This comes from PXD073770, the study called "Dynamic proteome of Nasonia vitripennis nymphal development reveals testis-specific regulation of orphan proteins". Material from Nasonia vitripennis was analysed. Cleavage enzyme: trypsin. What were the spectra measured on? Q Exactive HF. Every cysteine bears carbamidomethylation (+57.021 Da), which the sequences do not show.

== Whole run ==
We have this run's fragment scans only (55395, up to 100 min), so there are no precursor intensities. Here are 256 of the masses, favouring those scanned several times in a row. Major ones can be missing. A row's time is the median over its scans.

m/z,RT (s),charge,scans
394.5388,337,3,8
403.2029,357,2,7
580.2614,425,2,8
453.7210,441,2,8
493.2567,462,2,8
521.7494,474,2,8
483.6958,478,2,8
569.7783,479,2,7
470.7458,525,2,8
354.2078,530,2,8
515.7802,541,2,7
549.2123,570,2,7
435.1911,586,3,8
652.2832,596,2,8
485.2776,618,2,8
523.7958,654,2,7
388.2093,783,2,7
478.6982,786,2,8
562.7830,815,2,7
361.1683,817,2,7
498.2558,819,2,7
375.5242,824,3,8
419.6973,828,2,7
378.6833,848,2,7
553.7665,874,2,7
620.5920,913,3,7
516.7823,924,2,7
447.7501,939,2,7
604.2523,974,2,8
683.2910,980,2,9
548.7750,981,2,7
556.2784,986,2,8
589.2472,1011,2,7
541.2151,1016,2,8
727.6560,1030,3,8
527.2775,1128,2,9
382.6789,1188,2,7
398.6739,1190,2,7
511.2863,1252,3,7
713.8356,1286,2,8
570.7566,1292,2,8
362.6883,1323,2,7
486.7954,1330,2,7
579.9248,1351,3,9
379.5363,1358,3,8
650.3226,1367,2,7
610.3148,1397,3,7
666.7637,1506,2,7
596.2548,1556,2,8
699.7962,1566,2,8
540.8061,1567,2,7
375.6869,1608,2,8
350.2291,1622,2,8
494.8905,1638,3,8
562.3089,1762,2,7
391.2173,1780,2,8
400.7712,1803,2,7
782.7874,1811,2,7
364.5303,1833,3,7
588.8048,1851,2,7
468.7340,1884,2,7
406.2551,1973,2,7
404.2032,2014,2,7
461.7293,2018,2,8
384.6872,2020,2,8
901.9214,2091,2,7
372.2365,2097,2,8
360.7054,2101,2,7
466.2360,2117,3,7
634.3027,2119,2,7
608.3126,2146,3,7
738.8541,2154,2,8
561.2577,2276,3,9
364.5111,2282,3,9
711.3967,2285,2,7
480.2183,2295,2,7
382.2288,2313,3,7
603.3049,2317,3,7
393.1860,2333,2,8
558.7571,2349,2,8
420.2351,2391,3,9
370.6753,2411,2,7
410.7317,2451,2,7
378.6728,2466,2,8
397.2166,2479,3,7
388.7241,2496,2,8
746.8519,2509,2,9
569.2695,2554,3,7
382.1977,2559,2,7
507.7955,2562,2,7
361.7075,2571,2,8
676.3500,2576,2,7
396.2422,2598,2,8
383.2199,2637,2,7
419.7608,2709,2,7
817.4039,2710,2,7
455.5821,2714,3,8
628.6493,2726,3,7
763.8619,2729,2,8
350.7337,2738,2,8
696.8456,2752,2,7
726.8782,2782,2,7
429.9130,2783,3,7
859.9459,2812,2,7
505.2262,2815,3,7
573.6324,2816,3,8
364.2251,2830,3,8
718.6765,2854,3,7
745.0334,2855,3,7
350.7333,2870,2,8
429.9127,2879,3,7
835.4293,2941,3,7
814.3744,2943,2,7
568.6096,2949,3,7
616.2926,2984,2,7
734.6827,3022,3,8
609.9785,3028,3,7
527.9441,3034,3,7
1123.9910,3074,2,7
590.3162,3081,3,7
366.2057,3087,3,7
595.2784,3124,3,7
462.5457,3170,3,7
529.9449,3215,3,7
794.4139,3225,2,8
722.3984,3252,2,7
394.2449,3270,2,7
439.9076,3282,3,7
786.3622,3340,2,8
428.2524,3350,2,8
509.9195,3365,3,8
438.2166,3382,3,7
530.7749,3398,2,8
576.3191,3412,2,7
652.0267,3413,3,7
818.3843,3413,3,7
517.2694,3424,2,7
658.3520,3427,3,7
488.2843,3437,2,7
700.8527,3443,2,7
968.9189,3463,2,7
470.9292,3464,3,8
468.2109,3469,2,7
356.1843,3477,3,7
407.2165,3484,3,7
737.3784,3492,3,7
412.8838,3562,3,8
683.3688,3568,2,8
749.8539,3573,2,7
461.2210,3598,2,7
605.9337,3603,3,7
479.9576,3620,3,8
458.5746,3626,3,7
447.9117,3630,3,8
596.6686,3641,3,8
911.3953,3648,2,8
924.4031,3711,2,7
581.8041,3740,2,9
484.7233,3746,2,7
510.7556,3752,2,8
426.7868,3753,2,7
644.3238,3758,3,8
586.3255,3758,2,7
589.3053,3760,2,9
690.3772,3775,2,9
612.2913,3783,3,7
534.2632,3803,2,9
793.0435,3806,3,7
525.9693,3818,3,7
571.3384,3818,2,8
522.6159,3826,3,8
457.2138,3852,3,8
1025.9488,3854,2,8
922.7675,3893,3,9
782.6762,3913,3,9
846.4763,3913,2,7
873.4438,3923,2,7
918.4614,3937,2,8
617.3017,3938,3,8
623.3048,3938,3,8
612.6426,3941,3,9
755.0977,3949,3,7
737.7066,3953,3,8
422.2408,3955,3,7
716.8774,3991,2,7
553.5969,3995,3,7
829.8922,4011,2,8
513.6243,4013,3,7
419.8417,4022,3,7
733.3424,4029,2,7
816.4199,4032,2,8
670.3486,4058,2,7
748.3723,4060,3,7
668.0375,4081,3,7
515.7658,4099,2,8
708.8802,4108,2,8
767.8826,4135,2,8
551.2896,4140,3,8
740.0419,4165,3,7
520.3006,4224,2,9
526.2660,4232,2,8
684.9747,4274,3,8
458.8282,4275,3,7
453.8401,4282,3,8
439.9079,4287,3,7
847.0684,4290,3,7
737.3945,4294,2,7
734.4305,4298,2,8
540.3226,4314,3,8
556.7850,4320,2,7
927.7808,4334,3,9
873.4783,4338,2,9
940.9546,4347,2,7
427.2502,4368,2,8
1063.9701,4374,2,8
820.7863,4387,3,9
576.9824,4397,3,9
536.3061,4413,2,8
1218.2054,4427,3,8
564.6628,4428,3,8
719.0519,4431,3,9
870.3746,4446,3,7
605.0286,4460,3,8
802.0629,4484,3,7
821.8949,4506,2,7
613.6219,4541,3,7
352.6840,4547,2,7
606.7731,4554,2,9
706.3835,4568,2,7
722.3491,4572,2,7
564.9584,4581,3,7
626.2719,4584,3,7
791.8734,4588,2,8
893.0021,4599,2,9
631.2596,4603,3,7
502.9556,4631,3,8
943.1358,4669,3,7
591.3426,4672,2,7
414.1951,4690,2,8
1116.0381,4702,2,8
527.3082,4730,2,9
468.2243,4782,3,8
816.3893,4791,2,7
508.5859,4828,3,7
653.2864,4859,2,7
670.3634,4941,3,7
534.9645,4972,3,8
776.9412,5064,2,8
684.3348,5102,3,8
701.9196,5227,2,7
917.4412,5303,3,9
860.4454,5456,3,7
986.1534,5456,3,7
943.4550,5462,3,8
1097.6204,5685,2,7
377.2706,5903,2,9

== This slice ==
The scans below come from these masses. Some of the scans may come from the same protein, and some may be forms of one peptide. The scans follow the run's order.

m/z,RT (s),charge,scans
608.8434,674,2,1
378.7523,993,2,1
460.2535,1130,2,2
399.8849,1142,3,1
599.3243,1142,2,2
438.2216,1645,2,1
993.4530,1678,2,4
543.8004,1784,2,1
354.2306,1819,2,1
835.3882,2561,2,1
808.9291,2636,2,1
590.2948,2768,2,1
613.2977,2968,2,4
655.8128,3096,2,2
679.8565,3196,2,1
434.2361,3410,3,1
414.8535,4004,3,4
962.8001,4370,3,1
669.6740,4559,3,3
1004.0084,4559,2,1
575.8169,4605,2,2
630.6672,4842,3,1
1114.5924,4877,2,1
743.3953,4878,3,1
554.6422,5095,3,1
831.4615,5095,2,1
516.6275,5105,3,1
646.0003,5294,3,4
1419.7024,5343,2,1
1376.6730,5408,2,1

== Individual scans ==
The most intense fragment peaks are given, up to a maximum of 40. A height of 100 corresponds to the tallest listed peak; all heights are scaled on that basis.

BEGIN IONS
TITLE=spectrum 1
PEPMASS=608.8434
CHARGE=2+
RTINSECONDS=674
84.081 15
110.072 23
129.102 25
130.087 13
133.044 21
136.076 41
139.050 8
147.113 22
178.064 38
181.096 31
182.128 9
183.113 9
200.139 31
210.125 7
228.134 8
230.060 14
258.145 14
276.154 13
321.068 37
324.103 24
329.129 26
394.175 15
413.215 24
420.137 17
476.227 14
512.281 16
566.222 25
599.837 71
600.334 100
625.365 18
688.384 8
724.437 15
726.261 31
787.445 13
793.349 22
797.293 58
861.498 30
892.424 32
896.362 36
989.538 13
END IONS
Matches:
  QVQHVIVHEK, probability 99%
Protein: Phenoloxidase-activating factor 2 (100114842, A0A7M6ULQ6)
Fragment matches: y1 147.11, y2 276.15, y3 413.22, y4 512.28, y5 625.37, y6 724.44, y7 861.50, y8 989.54, b2 228.13, y1-H2O 129.10, y1-NH3 130.09, y2-H2O 258.15, b2-H2O 210.13, b4-NH3 476.23, b6-NH3 688.38, b7-NH3 787.45, a2 200.14, p-H2O++ 599.84, p-NH3++ 600.33, immonium K-NH3 84.08, immonium H 110.07
Likely co-fragmented peptide: CCVACGDCSK (2+), giving b2 321.07, y3 394.18, b3 420.14, y5 566.22, y7 797.29, y8 896.36

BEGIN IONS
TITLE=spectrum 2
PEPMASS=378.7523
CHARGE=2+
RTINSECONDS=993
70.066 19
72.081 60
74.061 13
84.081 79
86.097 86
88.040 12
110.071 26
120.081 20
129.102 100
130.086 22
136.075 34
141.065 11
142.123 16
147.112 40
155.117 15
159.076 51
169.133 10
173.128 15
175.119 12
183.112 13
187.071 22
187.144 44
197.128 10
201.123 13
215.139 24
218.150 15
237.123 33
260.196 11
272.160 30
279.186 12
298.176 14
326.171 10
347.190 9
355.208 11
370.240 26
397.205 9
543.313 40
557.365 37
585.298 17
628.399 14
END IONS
Matches:
  KAPSILK, probability 99%
Protein: Phenoloxidase-activating factor 2 (100114842, A0A7M6ULQ6)
Fragment matches: y1 147.11, y2 260.20, y5 557.37, y5++ 279.19, y6 628.40, y1-H2O 129.10, y1-NH3 130.09, b2-NH3 183.11, p-NH3++ 370.24, PSI internal 298.18, immonium P 70.07, immonium K-NH3 84.08, immonium L/I 86.10

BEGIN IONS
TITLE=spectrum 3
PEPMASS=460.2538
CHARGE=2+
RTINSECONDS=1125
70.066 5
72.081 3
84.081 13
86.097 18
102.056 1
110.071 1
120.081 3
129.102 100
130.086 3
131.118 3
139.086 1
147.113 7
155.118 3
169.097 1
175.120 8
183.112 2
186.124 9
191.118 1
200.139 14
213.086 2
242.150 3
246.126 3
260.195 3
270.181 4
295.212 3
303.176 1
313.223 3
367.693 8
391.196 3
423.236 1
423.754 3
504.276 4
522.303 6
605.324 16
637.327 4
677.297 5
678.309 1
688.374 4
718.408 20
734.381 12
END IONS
Matches:
  GKPDVFTR, probability 98%
Protein: chymotrypsin (A0A7M7IM18)
Fragment matches: y1 175.12, y3 423.24, y4 522.30, y5 637.33, y6 734.38, y6++ 367.69, b2 186.12, b2-NH3 169.10, immonium P 70.07, immonium V 72.08, immonium K-NH3 84.08, immonium F 120.08

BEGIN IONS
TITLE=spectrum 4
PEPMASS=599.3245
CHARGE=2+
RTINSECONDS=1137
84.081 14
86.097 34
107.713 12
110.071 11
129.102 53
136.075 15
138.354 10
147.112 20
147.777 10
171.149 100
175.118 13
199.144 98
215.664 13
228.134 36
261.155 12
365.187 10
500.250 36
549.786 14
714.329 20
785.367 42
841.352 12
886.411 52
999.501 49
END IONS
Matches:
  VVLTAGHCVNK, probability 99%
Protein: Phenoloxidase-activating factor 2 (100114842, A0A7M6ULQ6)
Fragment matches: y1 147.11, y2 261.16, y6 714.33, y7 785.37, y8 886.41, y9 999.50, y9++ 500.25, y10++ 549.79, b2 199.14, y1-H2O 129.10, a2 171.15, immonium K-NH3 84.08, immonium L/I 86.10, immonium H 110.07

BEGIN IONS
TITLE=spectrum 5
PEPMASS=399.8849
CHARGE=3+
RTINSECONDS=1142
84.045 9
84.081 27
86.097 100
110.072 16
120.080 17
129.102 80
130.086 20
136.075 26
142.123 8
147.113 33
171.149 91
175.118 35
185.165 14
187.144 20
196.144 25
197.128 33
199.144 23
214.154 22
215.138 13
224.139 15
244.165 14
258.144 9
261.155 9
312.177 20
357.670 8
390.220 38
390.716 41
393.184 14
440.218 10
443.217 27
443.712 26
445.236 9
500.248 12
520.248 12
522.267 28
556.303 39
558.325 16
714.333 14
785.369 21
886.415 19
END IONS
Same neutral mass as scan 4, at another charge and at about the same time. The peaks in common include scan 4's b2, y1, y2, y6, y7, y8 and y9++.
Matches:
  VVLTAGHCVNK, probability 99%
Protein: Phenoloxidase-activating factor 2 (100114842, A0A7M6ULQ6)
Fragment matches: y1 147.11, y2 261.16, y4 520.25, y6 714.33, y6++ 357.67, y7 785.37, y7++ 393.18, y8 886.42, y8++ 443.71, y9++ 500.25, b2 199.14, y1-H2O 129.10, y1-NH3 130.09, a2 171.15, LT-CO internal 187.14, LT-H2O internal 197.13, LT internal 215.14, immonium K-NH3 84.08, immonium L/I 86.10, immonium H 110.07

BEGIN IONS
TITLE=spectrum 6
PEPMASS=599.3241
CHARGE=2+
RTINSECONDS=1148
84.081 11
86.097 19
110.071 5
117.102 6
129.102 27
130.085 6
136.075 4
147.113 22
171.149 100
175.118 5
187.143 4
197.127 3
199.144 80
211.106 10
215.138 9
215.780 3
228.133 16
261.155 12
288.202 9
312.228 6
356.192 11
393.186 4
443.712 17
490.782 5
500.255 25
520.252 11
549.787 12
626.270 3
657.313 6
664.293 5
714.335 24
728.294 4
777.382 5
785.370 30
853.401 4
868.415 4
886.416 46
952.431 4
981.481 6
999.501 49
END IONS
Same neutral mass as scan 5, at another charge and at about the same time. Recurring here: scan 5's y2, y4, y6, y7, y7++, y8, y8++ and y9++.
Matches:
  VVLTAGHCVNK, probability 99%
Protein: Phenoloxidase-activating factor 2 (100114842, A0A7M6ULQ6)
Fragment matches: y1 147.11, y2 261.16, y4 520.25, y5 657.31, y6 714.34, y7 785.37, y7++ 393.19, y8 886.42, y8++ 443.71, y9 999.50, y9++ 500.26, y10++ 549.79, b2 199.14, b3 312.23, y1-H2O 129.10, y1-NH3 130.09, y8-H2O 868.42, a2 171.15, LT-CO internal 187.14, LT-H2O internal 197.13, LT internal 215.14, immonium K-NH3 84.08, immonium L/I 86.10, immonium H 110.07

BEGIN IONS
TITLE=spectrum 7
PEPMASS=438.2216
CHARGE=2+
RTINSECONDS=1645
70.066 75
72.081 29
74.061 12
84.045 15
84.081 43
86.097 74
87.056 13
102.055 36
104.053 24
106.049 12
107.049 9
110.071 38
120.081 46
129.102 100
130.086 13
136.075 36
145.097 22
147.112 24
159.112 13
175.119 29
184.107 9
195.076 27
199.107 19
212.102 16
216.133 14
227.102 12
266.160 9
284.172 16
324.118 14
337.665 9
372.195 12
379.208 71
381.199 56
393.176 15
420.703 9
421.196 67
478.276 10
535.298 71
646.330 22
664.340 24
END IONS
Matches:
  NPEGVGFR, probability 99%
Protein: Phenoloxidase-activating factor 2 (100114842, A0A7M6ULQ6)
Fragment matches: y1 175.12, y3 379.21, y4 478.28, y5 535.30, y6 664.34, y7++ 381.20, b2 212.10, y6-H2O 646.33, y7-H2O++ 372.20, b2-NH3 195.08, b3-NH3 324.12, a1 87.06, a2 184.11, PE-CO internal 199.11, PE internal 227.10, immonium P 70.07, immonium V 72.08, immonium E-H2O 84.05, immonium E 102.06, immonium F 120.08

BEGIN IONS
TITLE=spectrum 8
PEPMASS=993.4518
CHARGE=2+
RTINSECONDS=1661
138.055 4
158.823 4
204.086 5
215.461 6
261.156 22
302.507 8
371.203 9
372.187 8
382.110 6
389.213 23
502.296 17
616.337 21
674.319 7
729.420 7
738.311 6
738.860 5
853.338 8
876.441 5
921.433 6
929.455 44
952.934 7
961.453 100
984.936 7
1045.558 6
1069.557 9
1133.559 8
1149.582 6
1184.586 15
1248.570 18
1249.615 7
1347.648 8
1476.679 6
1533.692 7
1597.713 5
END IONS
Matches: unknown

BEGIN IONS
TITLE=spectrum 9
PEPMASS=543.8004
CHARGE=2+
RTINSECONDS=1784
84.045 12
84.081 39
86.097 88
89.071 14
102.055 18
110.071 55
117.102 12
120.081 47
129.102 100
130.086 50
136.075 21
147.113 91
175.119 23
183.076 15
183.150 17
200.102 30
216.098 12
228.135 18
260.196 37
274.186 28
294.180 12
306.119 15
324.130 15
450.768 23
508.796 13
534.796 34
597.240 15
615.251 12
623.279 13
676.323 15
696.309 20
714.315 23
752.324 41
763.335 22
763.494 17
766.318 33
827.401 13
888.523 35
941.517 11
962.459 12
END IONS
Matches:
  EGHYQVILK, probability 99%
Protein: Phenoloxidase-activating factor 2 (100114842, A0A7M6ULQ6)
Fragment matches: y1 147.11, y2 260.20, y7++ 450.77, b3 324.13, b5 615.25, b6 714.32, b7 827.40, y1-H2O 129.10, y1-NH3 130.09, b3-H2O 306.12, b5-H2O 597.24, b6-H2O 696.31, a1 102.06, p-H2O++ 534.80, QV internal 228.14, immonium E-H2O 84.05, immonium K-NH3 84.08, immonium L/I 86.10, immonium H 110.07, immonium Y 136.08

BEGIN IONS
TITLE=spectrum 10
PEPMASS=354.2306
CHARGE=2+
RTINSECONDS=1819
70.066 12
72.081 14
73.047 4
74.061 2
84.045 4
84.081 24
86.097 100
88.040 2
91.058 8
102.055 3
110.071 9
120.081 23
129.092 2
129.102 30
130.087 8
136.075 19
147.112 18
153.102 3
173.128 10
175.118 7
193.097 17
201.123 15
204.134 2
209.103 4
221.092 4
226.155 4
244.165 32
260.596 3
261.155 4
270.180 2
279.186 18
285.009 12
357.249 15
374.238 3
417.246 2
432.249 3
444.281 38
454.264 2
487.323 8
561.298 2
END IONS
Matches: no reliable match

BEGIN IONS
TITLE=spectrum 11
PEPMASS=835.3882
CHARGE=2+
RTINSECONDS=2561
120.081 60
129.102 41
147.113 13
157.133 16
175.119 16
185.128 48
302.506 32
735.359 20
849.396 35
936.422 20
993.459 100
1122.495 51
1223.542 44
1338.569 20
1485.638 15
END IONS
Matches:
  IAFDTEGSNSSDVTAR, probability 99%
Protein: ELMO domain-containing protein (A0A7M7Q1B2)
Fragment matches: y1 175.12, y7 735.36, y8 849.40, y9 936.42, y10 993.46, y11 1122.50, y12 1223.54, y13 1338.57, y14 1485.64, b2 185.13, a2 157.13, immonium F 120.08

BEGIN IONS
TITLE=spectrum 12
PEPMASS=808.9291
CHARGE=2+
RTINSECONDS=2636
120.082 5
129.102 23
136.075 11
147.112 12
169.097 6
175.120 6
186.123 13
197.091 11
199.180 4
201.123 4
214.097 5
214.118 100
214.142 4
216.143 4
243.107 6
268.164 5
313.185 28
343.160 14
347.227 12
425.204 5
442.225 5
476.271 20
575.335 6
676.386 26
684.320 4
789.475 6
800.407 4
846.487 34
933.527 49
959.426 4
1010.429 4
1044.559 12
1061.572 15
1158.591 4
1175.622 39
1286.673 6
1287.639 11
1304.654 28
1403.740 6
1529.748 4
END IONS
Matches:
  VNVENQSGITVETVK, probability 99%
Protein: Arrestin C-terminal-like domain-containing protein (100115091, A0A7M7H7V9)
Fragment matches: y1 147.11, y3 347.23, y4 476.27, y5 575.34, y6 676.39, y7 789.48, y8 846.49, y9 933.53, y10 1061.57, y11 1175.62, y12 1304.65, y13 1403.74, b2 214.12, b3 313.19, b4 442.23, b6 684.32, y1-H2O 129.10, y10-NH3 1044.56, y11-NH3 1158.59, y12-H2O 1286.67, y12-NH3 1287.64, b2-NH3 197.09, b4-NH3 425.20, a2 186.12, p-NH3++ 800.41, TV internal 201.12, NQ internal 243.11, NVE internal 343.16

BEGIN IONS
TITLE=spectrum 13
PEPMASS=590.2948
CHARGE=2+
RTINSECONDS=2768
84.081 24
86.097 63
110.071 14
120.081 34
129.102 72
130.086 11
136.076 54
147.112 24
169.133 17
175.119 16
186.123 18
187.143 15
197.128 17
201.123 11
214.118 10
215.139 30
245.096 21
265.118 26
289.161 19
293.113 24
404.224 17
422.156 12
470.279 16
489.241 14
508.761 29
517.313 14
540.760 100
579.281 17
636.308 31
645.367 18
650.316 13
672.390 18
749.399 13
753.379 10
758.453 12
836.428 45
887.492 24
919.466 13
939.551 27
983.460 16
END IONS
Matches:
  VPM(+15.99)SLFAENR, probability 99%
Protein: Xaa-Pro dipeptidase (A0A7M7QEH8)
Fragment matches: y1 175.12, y2 289.16, y4 489.24, y5 636.31, y6 749.40, y7 836.43, y8 983.46, y9++ 540.76, b2 197.13, y8-CH4SO 919.47, y9-CH4SO++ 508.76, a2 169.13, immonium L/I 86.10, immonium F 120.08
Likely co-fragmented peptide: YEELQITAGR (2+), giving b2 293.11, y4 404.22, b3 422.16, y6 645.37, y7 758.45, y8 887.49

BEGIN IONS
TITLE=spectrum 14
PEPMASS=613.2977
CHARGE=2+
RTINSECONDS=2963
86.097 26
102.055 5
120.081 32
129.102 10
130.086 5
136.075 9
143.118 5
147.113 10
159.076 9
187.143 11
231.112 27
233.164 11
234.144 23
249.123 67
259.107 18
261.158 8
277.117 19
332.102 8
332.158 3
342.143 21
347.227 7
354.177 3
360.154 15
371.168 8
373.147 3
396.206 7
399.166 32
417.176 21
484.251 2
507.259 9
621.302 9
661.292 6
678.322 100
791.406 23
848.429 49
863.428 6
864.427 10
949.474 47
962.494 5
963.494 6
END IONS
Matches:
  EFTGLGNCLSK, probability 99%
Protein: ADP/ATP translocase (100117058, A0A7M7LMK5)
Fragment matches: y1 147.11, y2 234.14, y3 347.23, y4 507.26, y5 621.30, y6 678.32, y7 791.41, y7++ 396.21, y8 848.43, y9 949.47, b2 277.12, y1-H2O 129.10, y1-NH3 130.09, y6-NH3 661.29, b2-H2O 259.11, b3-H2O 360.15, b4-H2O 417.18, a1 102.06, a2 249.12, TG internal 159.08, GNC internal 332.10, immonium L/I 86.10, immonium F 120.08

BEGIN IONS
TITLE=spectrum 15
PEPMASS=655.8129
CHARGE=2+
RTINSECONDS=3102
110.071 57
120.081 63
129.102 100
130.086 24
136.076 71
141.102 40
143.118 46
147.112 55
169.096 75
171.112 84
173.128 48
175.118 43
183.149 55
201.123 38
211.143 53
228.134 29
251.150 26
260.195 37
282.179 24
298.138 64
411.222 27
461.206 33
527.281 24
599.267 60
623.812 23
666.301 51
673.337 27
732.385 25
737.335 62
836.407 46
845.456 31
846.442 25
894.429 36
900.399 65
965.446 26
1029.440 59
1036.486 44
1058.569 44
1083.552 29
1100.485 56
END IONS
Matches:
  LPAEYATWM(+15.99)GR, probability 99%
Protein: Xaa-Pro dipeptidase (A0A7M7QEH8)
Fragment matches: y1 175.12, y5 666.30, y6 737.34, y7 900.40, y8 1029.44, y9 1100.49, y10++ 599.27, b2 211.14, b3 282.18, b4 411.22, y6-CH4SO 673.34, y8-CH4SO 965.45, y9-CH4SO 1036.49, a2 183.15, p-CH4SO++ 623.81, PAE internal 298.14, immonium Y 136.08

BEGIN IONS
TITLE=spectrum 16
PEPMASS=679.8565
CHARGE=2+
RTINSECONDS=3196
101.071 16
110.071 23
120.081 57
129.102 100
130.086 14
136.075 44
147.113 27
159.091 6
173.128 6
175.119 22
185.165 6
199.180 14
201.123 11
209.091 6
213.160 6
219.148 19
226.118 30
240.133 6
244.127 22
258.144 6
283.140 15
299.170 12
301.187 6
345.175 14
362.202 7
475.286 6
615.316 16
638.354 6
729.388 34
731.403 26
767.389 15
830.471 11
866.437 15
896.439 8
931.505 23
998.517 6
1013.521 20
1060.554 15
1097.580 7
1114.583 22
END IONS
Matches: none found

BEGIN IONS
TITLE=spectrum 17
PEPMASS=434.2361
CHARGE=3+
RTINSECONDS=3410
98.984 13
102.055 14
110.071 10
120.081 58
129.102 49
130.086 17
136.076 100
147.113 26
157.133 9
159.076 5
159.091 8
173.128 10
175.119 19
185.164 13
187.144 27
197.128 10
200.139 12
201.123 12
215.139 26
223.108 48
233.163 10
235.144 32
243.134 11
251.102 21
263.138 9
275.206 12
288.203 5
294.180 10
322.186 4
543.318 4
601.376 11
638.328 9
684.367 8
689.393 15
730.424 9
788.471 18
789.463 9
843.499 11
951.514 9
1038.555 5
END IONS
Matches:
  VYSYVDWIKK, probability 99%
Protein: chymotrypsin (A0A7M7IM18)
Fragment matches: y1 147.11, y2 275.21, y5 689.39, y6 788.47, y7 951.51, y8 1038.56, b2 263.14, y1-H2O 129.10, y1-NH3 130.09, a2 235.14, immonium Y 136.08, immonium W 159.09

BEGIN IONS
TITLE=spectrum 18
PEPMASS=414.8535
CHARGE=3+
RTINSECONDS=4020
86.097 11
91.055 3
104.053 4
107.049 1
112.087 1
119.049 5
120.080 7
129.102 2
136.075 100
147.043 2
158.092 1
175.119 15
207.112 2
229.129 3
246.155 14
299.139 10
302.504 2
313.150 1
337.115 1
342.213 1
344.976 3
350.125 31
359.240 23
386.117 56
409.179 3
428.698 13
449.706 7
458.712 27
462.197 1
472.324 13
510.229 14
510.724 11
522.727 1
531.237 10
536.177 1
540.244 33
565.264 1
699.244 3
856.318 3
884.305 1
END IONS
Matches: no confident match

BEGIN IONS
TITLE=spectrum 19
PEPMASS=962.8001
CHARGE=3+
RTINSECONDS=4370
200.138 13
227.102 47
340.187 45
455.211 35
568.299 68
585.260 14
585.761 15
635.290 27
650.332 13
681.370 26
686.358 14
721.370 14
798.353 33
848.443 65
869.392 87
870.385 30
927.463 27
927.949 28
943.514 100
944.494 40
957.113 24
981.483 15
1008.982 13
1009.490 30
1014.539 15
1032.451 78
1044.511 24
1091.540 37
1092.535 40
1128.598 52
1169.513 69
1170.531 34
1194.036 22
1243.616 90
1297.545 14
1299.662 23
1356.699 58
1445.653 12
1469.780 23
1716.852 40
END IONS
Matches:
  TVRPGLAEFQAEAAFQHYAYSVGGCR isolated at M+1, probability 90%
Protein: Xaa-Pro dipeptidase (A0A7M7QEH8)
Fragment matches: y6 635.29, y7 798.35, y8 869.39, y9 1032.45, y10 1169.51, y10++ 585.26, b12 1299.66, b12++ 650.33, b14++ 721.37, b16 1716.85, b17++ 927.46, b18++ 1008.98, b19++ 1044.51, y10++ 13C 585.76, b18++ 13C 1009.49

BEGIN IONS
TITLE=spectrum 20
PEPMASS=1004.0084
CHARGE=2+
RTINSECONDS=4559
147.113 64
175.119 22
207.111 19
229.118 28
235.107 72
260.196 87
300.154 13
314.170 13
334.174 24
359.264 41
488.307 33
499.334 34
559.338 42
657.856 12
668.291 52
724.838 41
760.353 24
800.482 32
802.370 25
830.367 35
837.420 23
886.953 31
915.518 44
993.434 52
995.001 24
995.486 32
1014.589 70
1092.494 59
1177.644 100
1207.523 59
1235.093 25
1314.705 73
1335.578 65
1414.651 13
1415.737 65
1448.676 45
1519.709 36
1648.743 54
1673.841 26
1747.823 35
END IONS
Matches:
  YAVEETHYVDQIAEVLK, probability 99%
Protein: Xaa-Pro dipeptidase (A0A7M7QEH8)
Fragment matches: y1 147.11, y2 260.20, y3 359.26, y4 488.31, y5 559.34, y7 800.48, y8 915.52, y9 1014.59, y10 1177.64, y11 1314.71, y11++ 657.86, y12 1415.74, y14 1673.84, y14++ 837.42, y15++ 886.95, b2 235.11, b3 334.17, b7 830.37, b8 993.43, b9 1092.49, b10 1207.52, b11 1335.58, b11++ 668.29, b12 1448.68, b12++ 724.84, b13 1519.71, b13++ 760.35, b14 1648.74, b15 1747.82, a2 207.11, a7 802.37, p-H2O++ 995.00, p-NH3++ 995.49, VE internal 229.12, AVE internal 300.15, IAE internal 314.17

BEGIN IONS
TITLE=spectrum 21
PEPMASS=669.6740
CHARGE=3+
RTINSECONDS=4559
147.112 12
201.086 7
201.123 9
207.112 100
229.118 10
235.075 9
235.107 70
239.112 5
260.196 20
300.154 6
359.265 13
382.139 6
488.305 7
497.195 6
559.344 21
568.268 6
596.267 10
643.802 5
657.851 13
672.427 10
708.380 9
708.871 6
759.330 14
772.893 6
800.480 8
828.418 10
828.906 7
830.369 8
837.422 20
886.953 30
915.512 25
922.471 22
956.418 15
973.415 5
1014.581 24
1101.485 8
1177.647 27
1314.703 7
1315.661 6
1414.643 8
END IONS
Same neutral mass as scan 20, at another charge and at about the same time. The peaks in common include that scan's y7, y8, y9, y10, y11, y11++, y14++ and y15++.
Matches:
  YAVEETHYVDQIAEVLK, probability 99%
Protein: Xaa-Pro dipeptidase (A0A7M7QEH8)
Fragment matches: y1 147.11, y2 260.20, y3 359.27, y4 488.31, y5 559.34, y6 672.43, y7 800.48, y8 915.51, y9 1014.58, y10 1177.65, y11 1314.70, y11++ 657.85, y12++ 708.38, y13++ 772.89, y14++ 837.42, y15++ 886.95, y16++ 922.47, b2 235.11, b7 830.37, y14-H2O++ 828.42, y14-NH3++ 828.91, a2 207.11, AE internal 201.09, VE-CO internal 201.12, VE internal 229.12, TH internal 239.11, AVE internal 300.15, EETH internal 497.20

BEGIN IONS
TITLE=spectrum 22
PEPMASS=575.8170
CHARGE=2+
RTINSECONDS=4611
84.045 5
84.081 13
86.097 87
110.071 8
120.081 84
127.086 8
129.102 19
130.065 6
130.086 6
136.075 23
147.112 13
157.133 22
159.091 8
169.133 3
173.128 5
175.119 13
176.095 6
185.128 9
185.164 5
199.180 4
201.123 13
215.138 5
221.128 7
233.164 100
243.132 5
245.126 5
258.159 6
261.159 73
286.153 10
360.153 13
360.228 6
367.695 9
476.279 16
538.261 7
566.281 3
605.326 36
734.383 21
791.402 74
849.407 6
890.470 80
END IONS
Matches:
  FIVWETLSR, probability 99%
Protein: Xaa-Pro dipeptidase (A0A7M7QEH8)
Fragment matches: y1 175.12, y4 476.28, y5 605.33, y6 791.40, y7 890.47, b2 261.16, b3 360.23, y2-NH3 245.13, a2 233.16, LS-CO internal 173.13, LS internal 201.12, TL internal 215.14, VW-CO internal 258.16, VW internal 286.15, immonium E-H2O 84.05, immonium L/I 86.10, immonium F 120.08, immonium W 159.09

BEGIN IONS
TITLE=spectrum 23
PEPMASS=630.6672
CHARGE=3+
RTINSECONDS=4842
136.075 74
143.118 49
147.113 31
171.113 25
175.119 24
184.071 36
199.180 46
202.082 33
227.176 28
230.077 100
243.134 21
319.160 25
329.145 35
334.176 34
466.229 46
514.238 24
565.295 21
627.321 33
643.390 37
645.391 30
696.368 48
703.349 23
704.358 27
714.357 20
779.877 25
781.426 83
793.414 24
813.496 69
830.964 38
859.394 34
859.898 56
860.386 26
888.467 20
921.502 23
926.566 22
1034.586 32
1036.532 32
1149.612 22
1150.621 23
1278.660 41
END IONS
Matches:
  NDVGLIELDKDIVFGDK, probability 99%
Protein: chymotrypsin (A0A7M7IM18)
Fragment matches: y1 147.11, y3 319.16, y4 466.23, y5 565.30, y7 793.41, y8 921.50, y9 1036.53, y10 1149.61, y11 1278.66, y12++ 696.37, y14++ 781.43, y15++ 830.96, y16++ 888.47, b2 230.08, b3 329.15, a2 202.08, GL-CO internal 143.12, GL internal 171.11, LI-CO internal 199.18, LI internal 227.18, IE internal 243.13, y10 13C 1150.62

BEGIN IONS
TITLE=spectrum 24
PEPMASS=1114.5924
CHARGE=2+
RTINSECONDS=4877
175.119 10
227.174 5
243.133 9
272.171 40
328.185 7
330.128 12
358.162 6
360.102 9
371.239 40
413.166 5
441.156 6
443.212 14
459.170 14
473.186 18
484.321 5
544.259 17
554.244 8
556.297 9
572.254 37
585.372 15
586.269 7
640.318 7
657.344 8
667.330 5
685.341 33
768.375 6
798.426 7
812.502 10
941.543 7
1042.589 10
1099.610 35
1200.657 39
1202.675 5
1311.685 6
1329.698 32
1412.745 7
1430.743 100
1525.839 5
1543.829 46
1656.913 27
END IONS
Matches:
  IEDDVLITETGTENLTIVPR, probability 90%
Protein: Xaa-Pro dipeptidase (A0A7M7QEH8)
Fragment matches: y1 175.12, y2 272.17, y3 371.24, y4 484.32, y5 585.37, y7 812.50, y8 941.54, y9 1042.59, y10 1099.61, y11 1200.66, y12 1329.70, y13 1430.74, y14 1543.83, y15 1656.91, b2 243.13, b3 358.16, b4 473.19, b5 572.25, b6 685.34, b7 798.43, y12-H2O 1311.69, y13-H2O 1412.75, b5-H2O 554.24, b6-H2O 667.33, a5 544.26, a6 657.34, LI internal 227.17, DVL internal 328.19, DDV internal 330.13, EDD internal 360.10, DDVL internal 443.21, EDDV internal 459.17

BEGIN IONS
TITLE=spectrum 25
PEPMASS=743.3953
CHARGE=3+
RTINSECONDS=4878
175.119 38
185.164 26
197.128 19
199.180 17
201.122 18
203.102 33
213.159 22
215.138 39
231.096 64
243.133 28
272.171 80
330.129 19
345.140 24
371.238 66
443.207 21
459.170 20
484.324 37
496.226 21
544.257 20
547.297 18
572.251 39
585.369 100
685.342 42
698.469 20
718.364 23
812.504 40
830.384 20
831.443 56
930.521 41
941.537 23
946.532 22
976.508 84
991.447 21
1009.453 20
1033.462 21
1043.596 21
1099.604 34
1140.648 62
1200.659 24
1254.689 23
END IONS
The same neutral mass as scan 24, at another charge and at about the same time. Shared peaks include that scan's y2, y3, y4, y5, y7, y8, y10 and y11.
Matches:
  IEDDVLITETGTENLTIVPR, probability 99%
Protein: Xaa-Pro dipeptidase (A0A7M7QEH8)
Fragment matches: y1 175.12, y2 272.17, y3 371.24, y4 484.32, y5 585.37, y7 812.50, y8 941.54, y10 1099.60, y11 1200.66, b2 243.13, b5 572.25, b6 685.34, a2 215.14, a5 544.26, VL-CO internal 185.16, VP internal 197.13, TE-CO internal 203.10, VL internal 213.16, TE internal 231.10, DDV internal 330.13, TEN internal 345.14, EDDV internal 459.17

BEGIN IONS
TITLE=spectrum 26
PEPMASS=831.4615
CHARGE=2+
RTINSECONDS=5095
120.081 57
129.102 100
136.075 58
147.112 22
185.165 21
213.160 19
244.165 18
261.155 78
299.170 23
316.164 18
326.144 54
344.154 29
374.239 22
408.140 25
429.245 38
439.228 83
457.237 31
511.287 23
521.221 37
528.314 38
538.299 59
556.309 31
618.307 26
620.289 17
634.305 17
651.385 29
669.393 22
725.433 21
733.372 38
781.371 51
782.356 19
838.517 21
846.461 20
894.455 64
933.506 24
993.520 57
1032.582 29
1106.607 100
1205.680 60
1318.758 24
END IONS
Matches:
  GTGGALVLVLYDEIKN, probability 99%
Protein: ADP/ATP translocase (100117058, A0A7M7LMK5)
Fragment matches: y2 261.16, y3 374.24, y5 618.31, y6 781.37, y7 894.46, y8 993.52, y9 1106.61, y10 1205.68, y11 1318.76, b5 344.15, b6 457.24, b7 556.31, b8 669.39, b5-H2O 326.14, b6-H2O 439.23, b7-H2O 538.30, b8-H2O 651.39, a6 429.25, a7 528.31, LV-CO internal 185.17, LV internal 213.16, GGAL internal 299.17, YDE internal 408.14, LYDE internal 521.22, immonium Y 136.08

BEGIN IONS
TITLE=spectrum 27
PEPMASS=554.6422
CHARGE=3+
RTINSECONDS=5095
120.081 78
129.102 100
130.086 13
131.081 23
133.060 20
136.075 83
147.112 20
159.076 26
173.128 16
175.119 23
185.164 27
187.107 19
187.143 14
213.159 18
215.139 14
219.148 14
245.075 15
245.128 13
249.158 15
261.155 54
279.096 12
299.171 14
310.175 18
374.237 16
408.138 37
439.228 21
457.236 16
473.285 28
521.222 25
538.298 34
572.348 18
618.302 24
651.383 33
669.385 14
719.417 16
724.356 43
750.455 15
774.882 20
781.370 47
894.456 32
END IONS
The same neutral mass as scan 26, in a different charge state and at about the same time. Recurring here: that scan's b6, b8, y2, y3, y5, y6 and y7.
Matches:
  GTGGALVLVLYDEIKN, probability 99%
Protein: ADP/ATP translocase (100117058, A0A7M7LMK5)
Fragment matches: y1 133.06, y2 261.16, y2++ 131.08, y3 374.24, y5 618.30, y6 781.37, y7 894.46, b2 159.08, b6 457.24, b8 669.39, b6-H2O 439.23, b7-H2O 538.30, b8-H2O 651.38, b9-H2O 750.46, LV-CO internal 185.16, LV internal 213.16, DE internal 245.08, YD internal 279.10, GGAL internal 299.17, YDE internal 408.14, LYDE internal 521.22, immonium Y 136.08

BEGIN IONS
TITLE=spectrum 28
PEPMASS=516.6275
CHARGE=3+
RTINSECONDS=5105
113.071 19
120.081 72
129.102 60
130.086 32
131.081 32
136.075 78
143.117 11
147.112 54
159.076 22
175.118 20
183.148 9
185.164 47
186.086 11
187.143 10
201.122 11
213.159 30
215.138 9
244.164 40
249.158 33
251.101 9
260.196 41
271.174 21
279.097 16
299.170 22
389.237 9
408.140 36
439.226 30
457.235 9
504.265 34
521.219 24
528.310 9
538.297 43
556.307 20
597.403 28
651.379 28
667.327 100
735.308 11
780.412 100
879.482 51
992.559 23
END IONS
Against scan 27, the neutral mass is about 114.04 Da lighter. Recurring here: that scan's b2 and b6. Moved by the same mass: scan 27's y2 to 147.11 (y1 here), y3 to 260.20 (y2 here), y5 to 504.27 (y4 here), y6 to 667.33 (y5 here), y7 to 780.41 (y6 here).
Matches:
  GTGGALVLVLYDEIK, probability 99%
Protein: ADP/ATP translocase (100117058, A0A7M7LMK5)
Fragment matches: y1 147.11, y2 260.20, y3 389.24, y4 504.27, y5 667.33, y6 780.41, y7 879.48, y8 992.56, b2 159.08, b6 457.24, b7 556.31, y1-H2O 129.10, y1-NH3 130.09, b6-H2O 439.23, b7-H2O 538.30, b8-H2O 651.38, a2 131.08, a7 528.31, LV-CO internal 185.16, GGA internal 186.09, LV internal 213.16, YD-CO internal 251.10, YD internal 279.10, GGAL internal 299.17, YDE internal 408.14, LYDE internal 521.22, immonium Y 136.08

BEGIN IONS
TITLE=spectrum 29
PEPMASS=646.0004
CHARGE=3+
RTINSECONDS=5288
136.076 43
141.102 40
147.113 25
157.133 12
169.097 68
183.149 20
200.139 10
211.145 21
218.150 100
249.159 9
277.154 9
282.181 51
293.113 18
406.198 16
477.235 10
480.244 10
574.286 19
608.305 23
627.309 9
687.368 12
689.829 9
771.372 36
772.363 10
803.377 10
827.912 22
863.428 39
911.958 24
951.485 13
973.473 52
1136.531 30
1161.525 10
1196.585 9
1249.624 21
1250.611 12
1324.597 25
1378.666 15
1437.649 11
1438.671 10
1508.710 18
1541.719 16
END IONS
Matches: unknown

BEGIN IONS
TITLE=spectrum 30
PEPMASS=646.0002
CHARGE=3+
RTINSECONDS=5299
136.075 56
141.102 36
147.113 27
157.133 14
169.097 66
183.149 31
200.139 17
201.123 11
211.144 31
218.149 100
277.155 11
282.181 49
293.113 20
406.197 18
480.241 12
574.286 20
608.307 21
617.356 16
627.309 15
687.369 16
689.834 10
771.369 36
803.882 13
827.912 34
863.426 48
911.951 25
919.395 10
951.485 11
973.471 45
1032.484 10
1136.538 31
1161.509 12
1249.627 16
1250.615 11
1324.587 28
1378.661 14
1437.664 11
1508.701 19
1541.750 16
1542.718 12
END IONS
Matches: not identified

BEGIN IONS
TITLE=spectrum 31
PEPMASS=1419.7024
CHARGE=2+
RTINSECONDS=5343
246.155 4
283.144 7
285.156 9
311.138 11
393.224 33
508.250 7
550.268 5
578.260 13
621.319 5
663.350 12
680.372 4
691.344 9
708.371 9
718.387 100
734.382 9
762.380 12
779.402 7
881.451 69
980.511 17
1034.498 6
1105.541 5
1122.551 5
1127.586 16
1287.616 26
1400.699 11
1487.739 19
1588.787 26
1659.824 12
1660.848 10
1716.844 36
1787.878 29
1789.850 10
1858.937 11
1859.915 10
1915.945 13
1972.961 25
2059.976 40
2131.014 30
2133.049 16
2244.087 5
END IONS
Matches:
  YFLGNLASGGAAGATSLCFVYPLDFAR, probability 99%
Protein: ADP/ATP translocase (100117058, A0A7M7LMK5)
Fragment matches: y2 246.16, y3 393.22, y4 508.25, y6 718.39, y7 881.45, y8 980.51, y9 1127.59, y10 1287.62, y11 1400.70, y12 1487.74, y13 1588.79, y14 1659.82, y15 1716.84, y16 1787.88, y17 1858.94, y18 1915.95, y19 1972.96, y20 2059.98, y21 2131.01, y22 2244.09, b2 311.14, b6 708.37, b7 779.40, b12 1122.55, b5-NH3 578.26, b6-NH3 691.34, b7-NH3 762.38, b11-NH3 1034.50, b12-NH3 1105.54, a2 283.14, a6 680.37, LGN internal 285.16

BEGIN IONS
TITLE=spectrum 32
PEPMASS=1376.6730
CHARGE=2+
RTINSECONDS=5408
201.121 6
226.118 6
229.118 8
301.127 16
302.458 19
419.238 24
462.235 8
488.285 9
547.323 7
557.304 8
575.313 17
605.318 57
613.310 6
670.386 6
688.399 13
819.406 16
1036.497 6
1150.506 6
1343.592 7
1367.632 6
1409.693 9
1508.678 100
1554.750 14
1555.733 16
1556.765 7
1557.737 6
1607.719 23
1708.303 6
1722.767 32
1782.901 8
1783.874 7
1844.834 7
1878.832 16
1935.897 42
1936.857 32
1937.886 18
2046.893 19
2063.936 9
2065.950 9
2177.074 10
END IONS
Matches:
  AGSFVLLQGGVDVPFNDTDVDWPFR isolated at M+1, probability 99%
Protein: Xaa-Pro dipeptidase (A0A7M7QEH8)
Fragment matches: y3 419.24, y4 605.32, y6 819.41, y9 1150.51, y12 1508.68, y13 1607.72, y14 1722.77, y16 1878.83, y17 1935.90, y18 2063.94, b5 462.24, b6 575.31, b7 688.40, y18-NH3 2046.89, b6-H2O 557.30, b7-H2O 670.39, a6 547.32, p-NH3++ 1367.63

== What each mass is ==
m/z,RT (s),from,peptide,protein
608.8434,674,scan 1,QVQHVIVHEK,Phenoloxidase-activating factor 2 (A0A7M6ULQ6)
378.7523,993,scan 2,KAPSILK,Phenoloxidase-activating factor 2 (A0A7M6ULQ6)
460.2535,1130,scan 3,GKPDVFTR,chymotrypsin (A0A7M7IM18)
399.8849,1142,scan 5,VVLTAGHCVNK,Phenoloxidase-activating factor 2 (A0A7M6ULQ6)
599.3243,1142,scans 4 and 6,VVLTAGHCVNK,Phenoloxidase-activating factor 2 (A0A7M6ULQ6)
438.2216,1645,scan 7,NPEGVGFR,Phenoloxidase-activating factor 2 (A0A7M6ULQ6)
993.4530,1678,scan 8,unassigned,-
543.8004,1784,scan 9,EGHYQVILK,Phenoloxidase-activating factor 2 (A0A7M6ULQ6)
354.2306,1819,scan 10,unassigned,-
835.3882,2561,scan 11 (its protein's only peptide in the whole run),IAFDTEGSNSSDVTAR,ELMO domain-containing protein (A0A7M7Q1B2) (rests on one peptide)
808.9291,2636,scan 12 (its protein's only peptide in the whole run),VNVENQSGITVETVK,Arrestin C-terminal-like domain-containing protein (A0A7M7H7V9) (rests on one peptide)
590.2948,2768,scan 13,VPM(+15.99)SLFAENR,Xaa-Pro dipeptidase (A0A7M7QEH8)
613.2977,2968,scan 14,EFTGLGNCLSK,ADP/ATP translocase (A0A7M7LMK5)
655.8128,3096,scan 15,LPAEYATWM(+15.99)GR,Xaa-Pro dipeptidase (A0A7M7QEH8)
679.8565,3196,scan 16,unassigned,-
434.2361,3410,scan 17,VYSYVDWIKK,chymotrypsin (A0A7M7IM18)
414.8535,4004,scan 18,unassigned,-
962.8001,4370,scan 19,TVRPGLAEFQAEAAFQHYAYSVGGCR isolated at M+1,Xaa-Pro dipeptidase (A0A7M7QEH8)
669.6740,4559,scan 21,YAVEETHYVDQIAEVLK,Xaa-Pro dipeptidase (A0A7M7QEH8)
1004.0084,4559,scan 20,YAVEETHYVDQIAEVLK,Xaa-Pro dipeptidase (A0A7M7QEH8)
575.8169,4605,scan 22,FIVWETLSR,Xaa-Pro dipeptidase (A0A7M7QEH8)
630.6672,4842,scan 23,NDVGLIELDKDIVFGDK,chymotrypsin (A0A7M7IM18)
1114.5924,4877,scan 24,IEDDVLITETGTENLTIVPR,Xaa-Pro dipeptidase (A0A7M7QEH8)
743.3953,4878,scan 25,IEDDVLITETGTENLTIVPR,Xaa-Pro dipeptidase (A0A7M7QEH8)
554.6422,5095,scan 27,GTGGALVLVLYDEIKN,ADP/ATP translocase (A0A7M7LMK5)
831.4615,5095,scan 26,GTGGALVLVLYDEIKN,ADP/ATP translocase (A0A7M7LMK5)
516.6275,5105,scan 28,GTGGALVLVLYDEIK,ADP/ATP translocase (A0A7M7LMK5)
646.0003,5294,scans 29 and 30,unassigned,-
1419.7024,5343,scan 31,YFLGNLASGGAAGATSLCFVYPLDFAR,ADP/ATP translocase (A0A7M7LMK5)
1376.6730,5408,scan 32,AGSFVLLQGGVDVPFNDTDVDWPFR isolated at M+1,Xaa-Pro dipeptidase (A0A7M7QEH8)

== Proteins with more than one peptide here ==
- Scans 1, 2, 4, 5, 6, 7 and 9: 5 peptides of Phenoloxidase-activating factor 2 (100114842, A0A7M6ULQ6). These scans cover residues 156-163, 210-227, 248-257 and 312-320 of its 431 residues.
- Scans 3, 17 and 23: 3 peptides of chymotrypsin (A0A7M7IM18). These scans cover residues 123-139 and 238-255 of its 261 residues.
- Scans 13, 15, 19, 20, 21, 22, 24, 25 and 32: 7 peptides of Xaa-Pro dipeptidase (A0A7M7QEH8). These scans cover residues 80-89, 105-129, 163-173, 184-200, 275-300, 498-506 and 515-534 of its 559 residues.
- Scans 14, 26, 27, 28 and 31: 4 peptides of ADP/ATP translocase (100117058, A0A7M7LMK5). These scans cover residues 114-140, 155-165 and 283-298 of its 300 residues.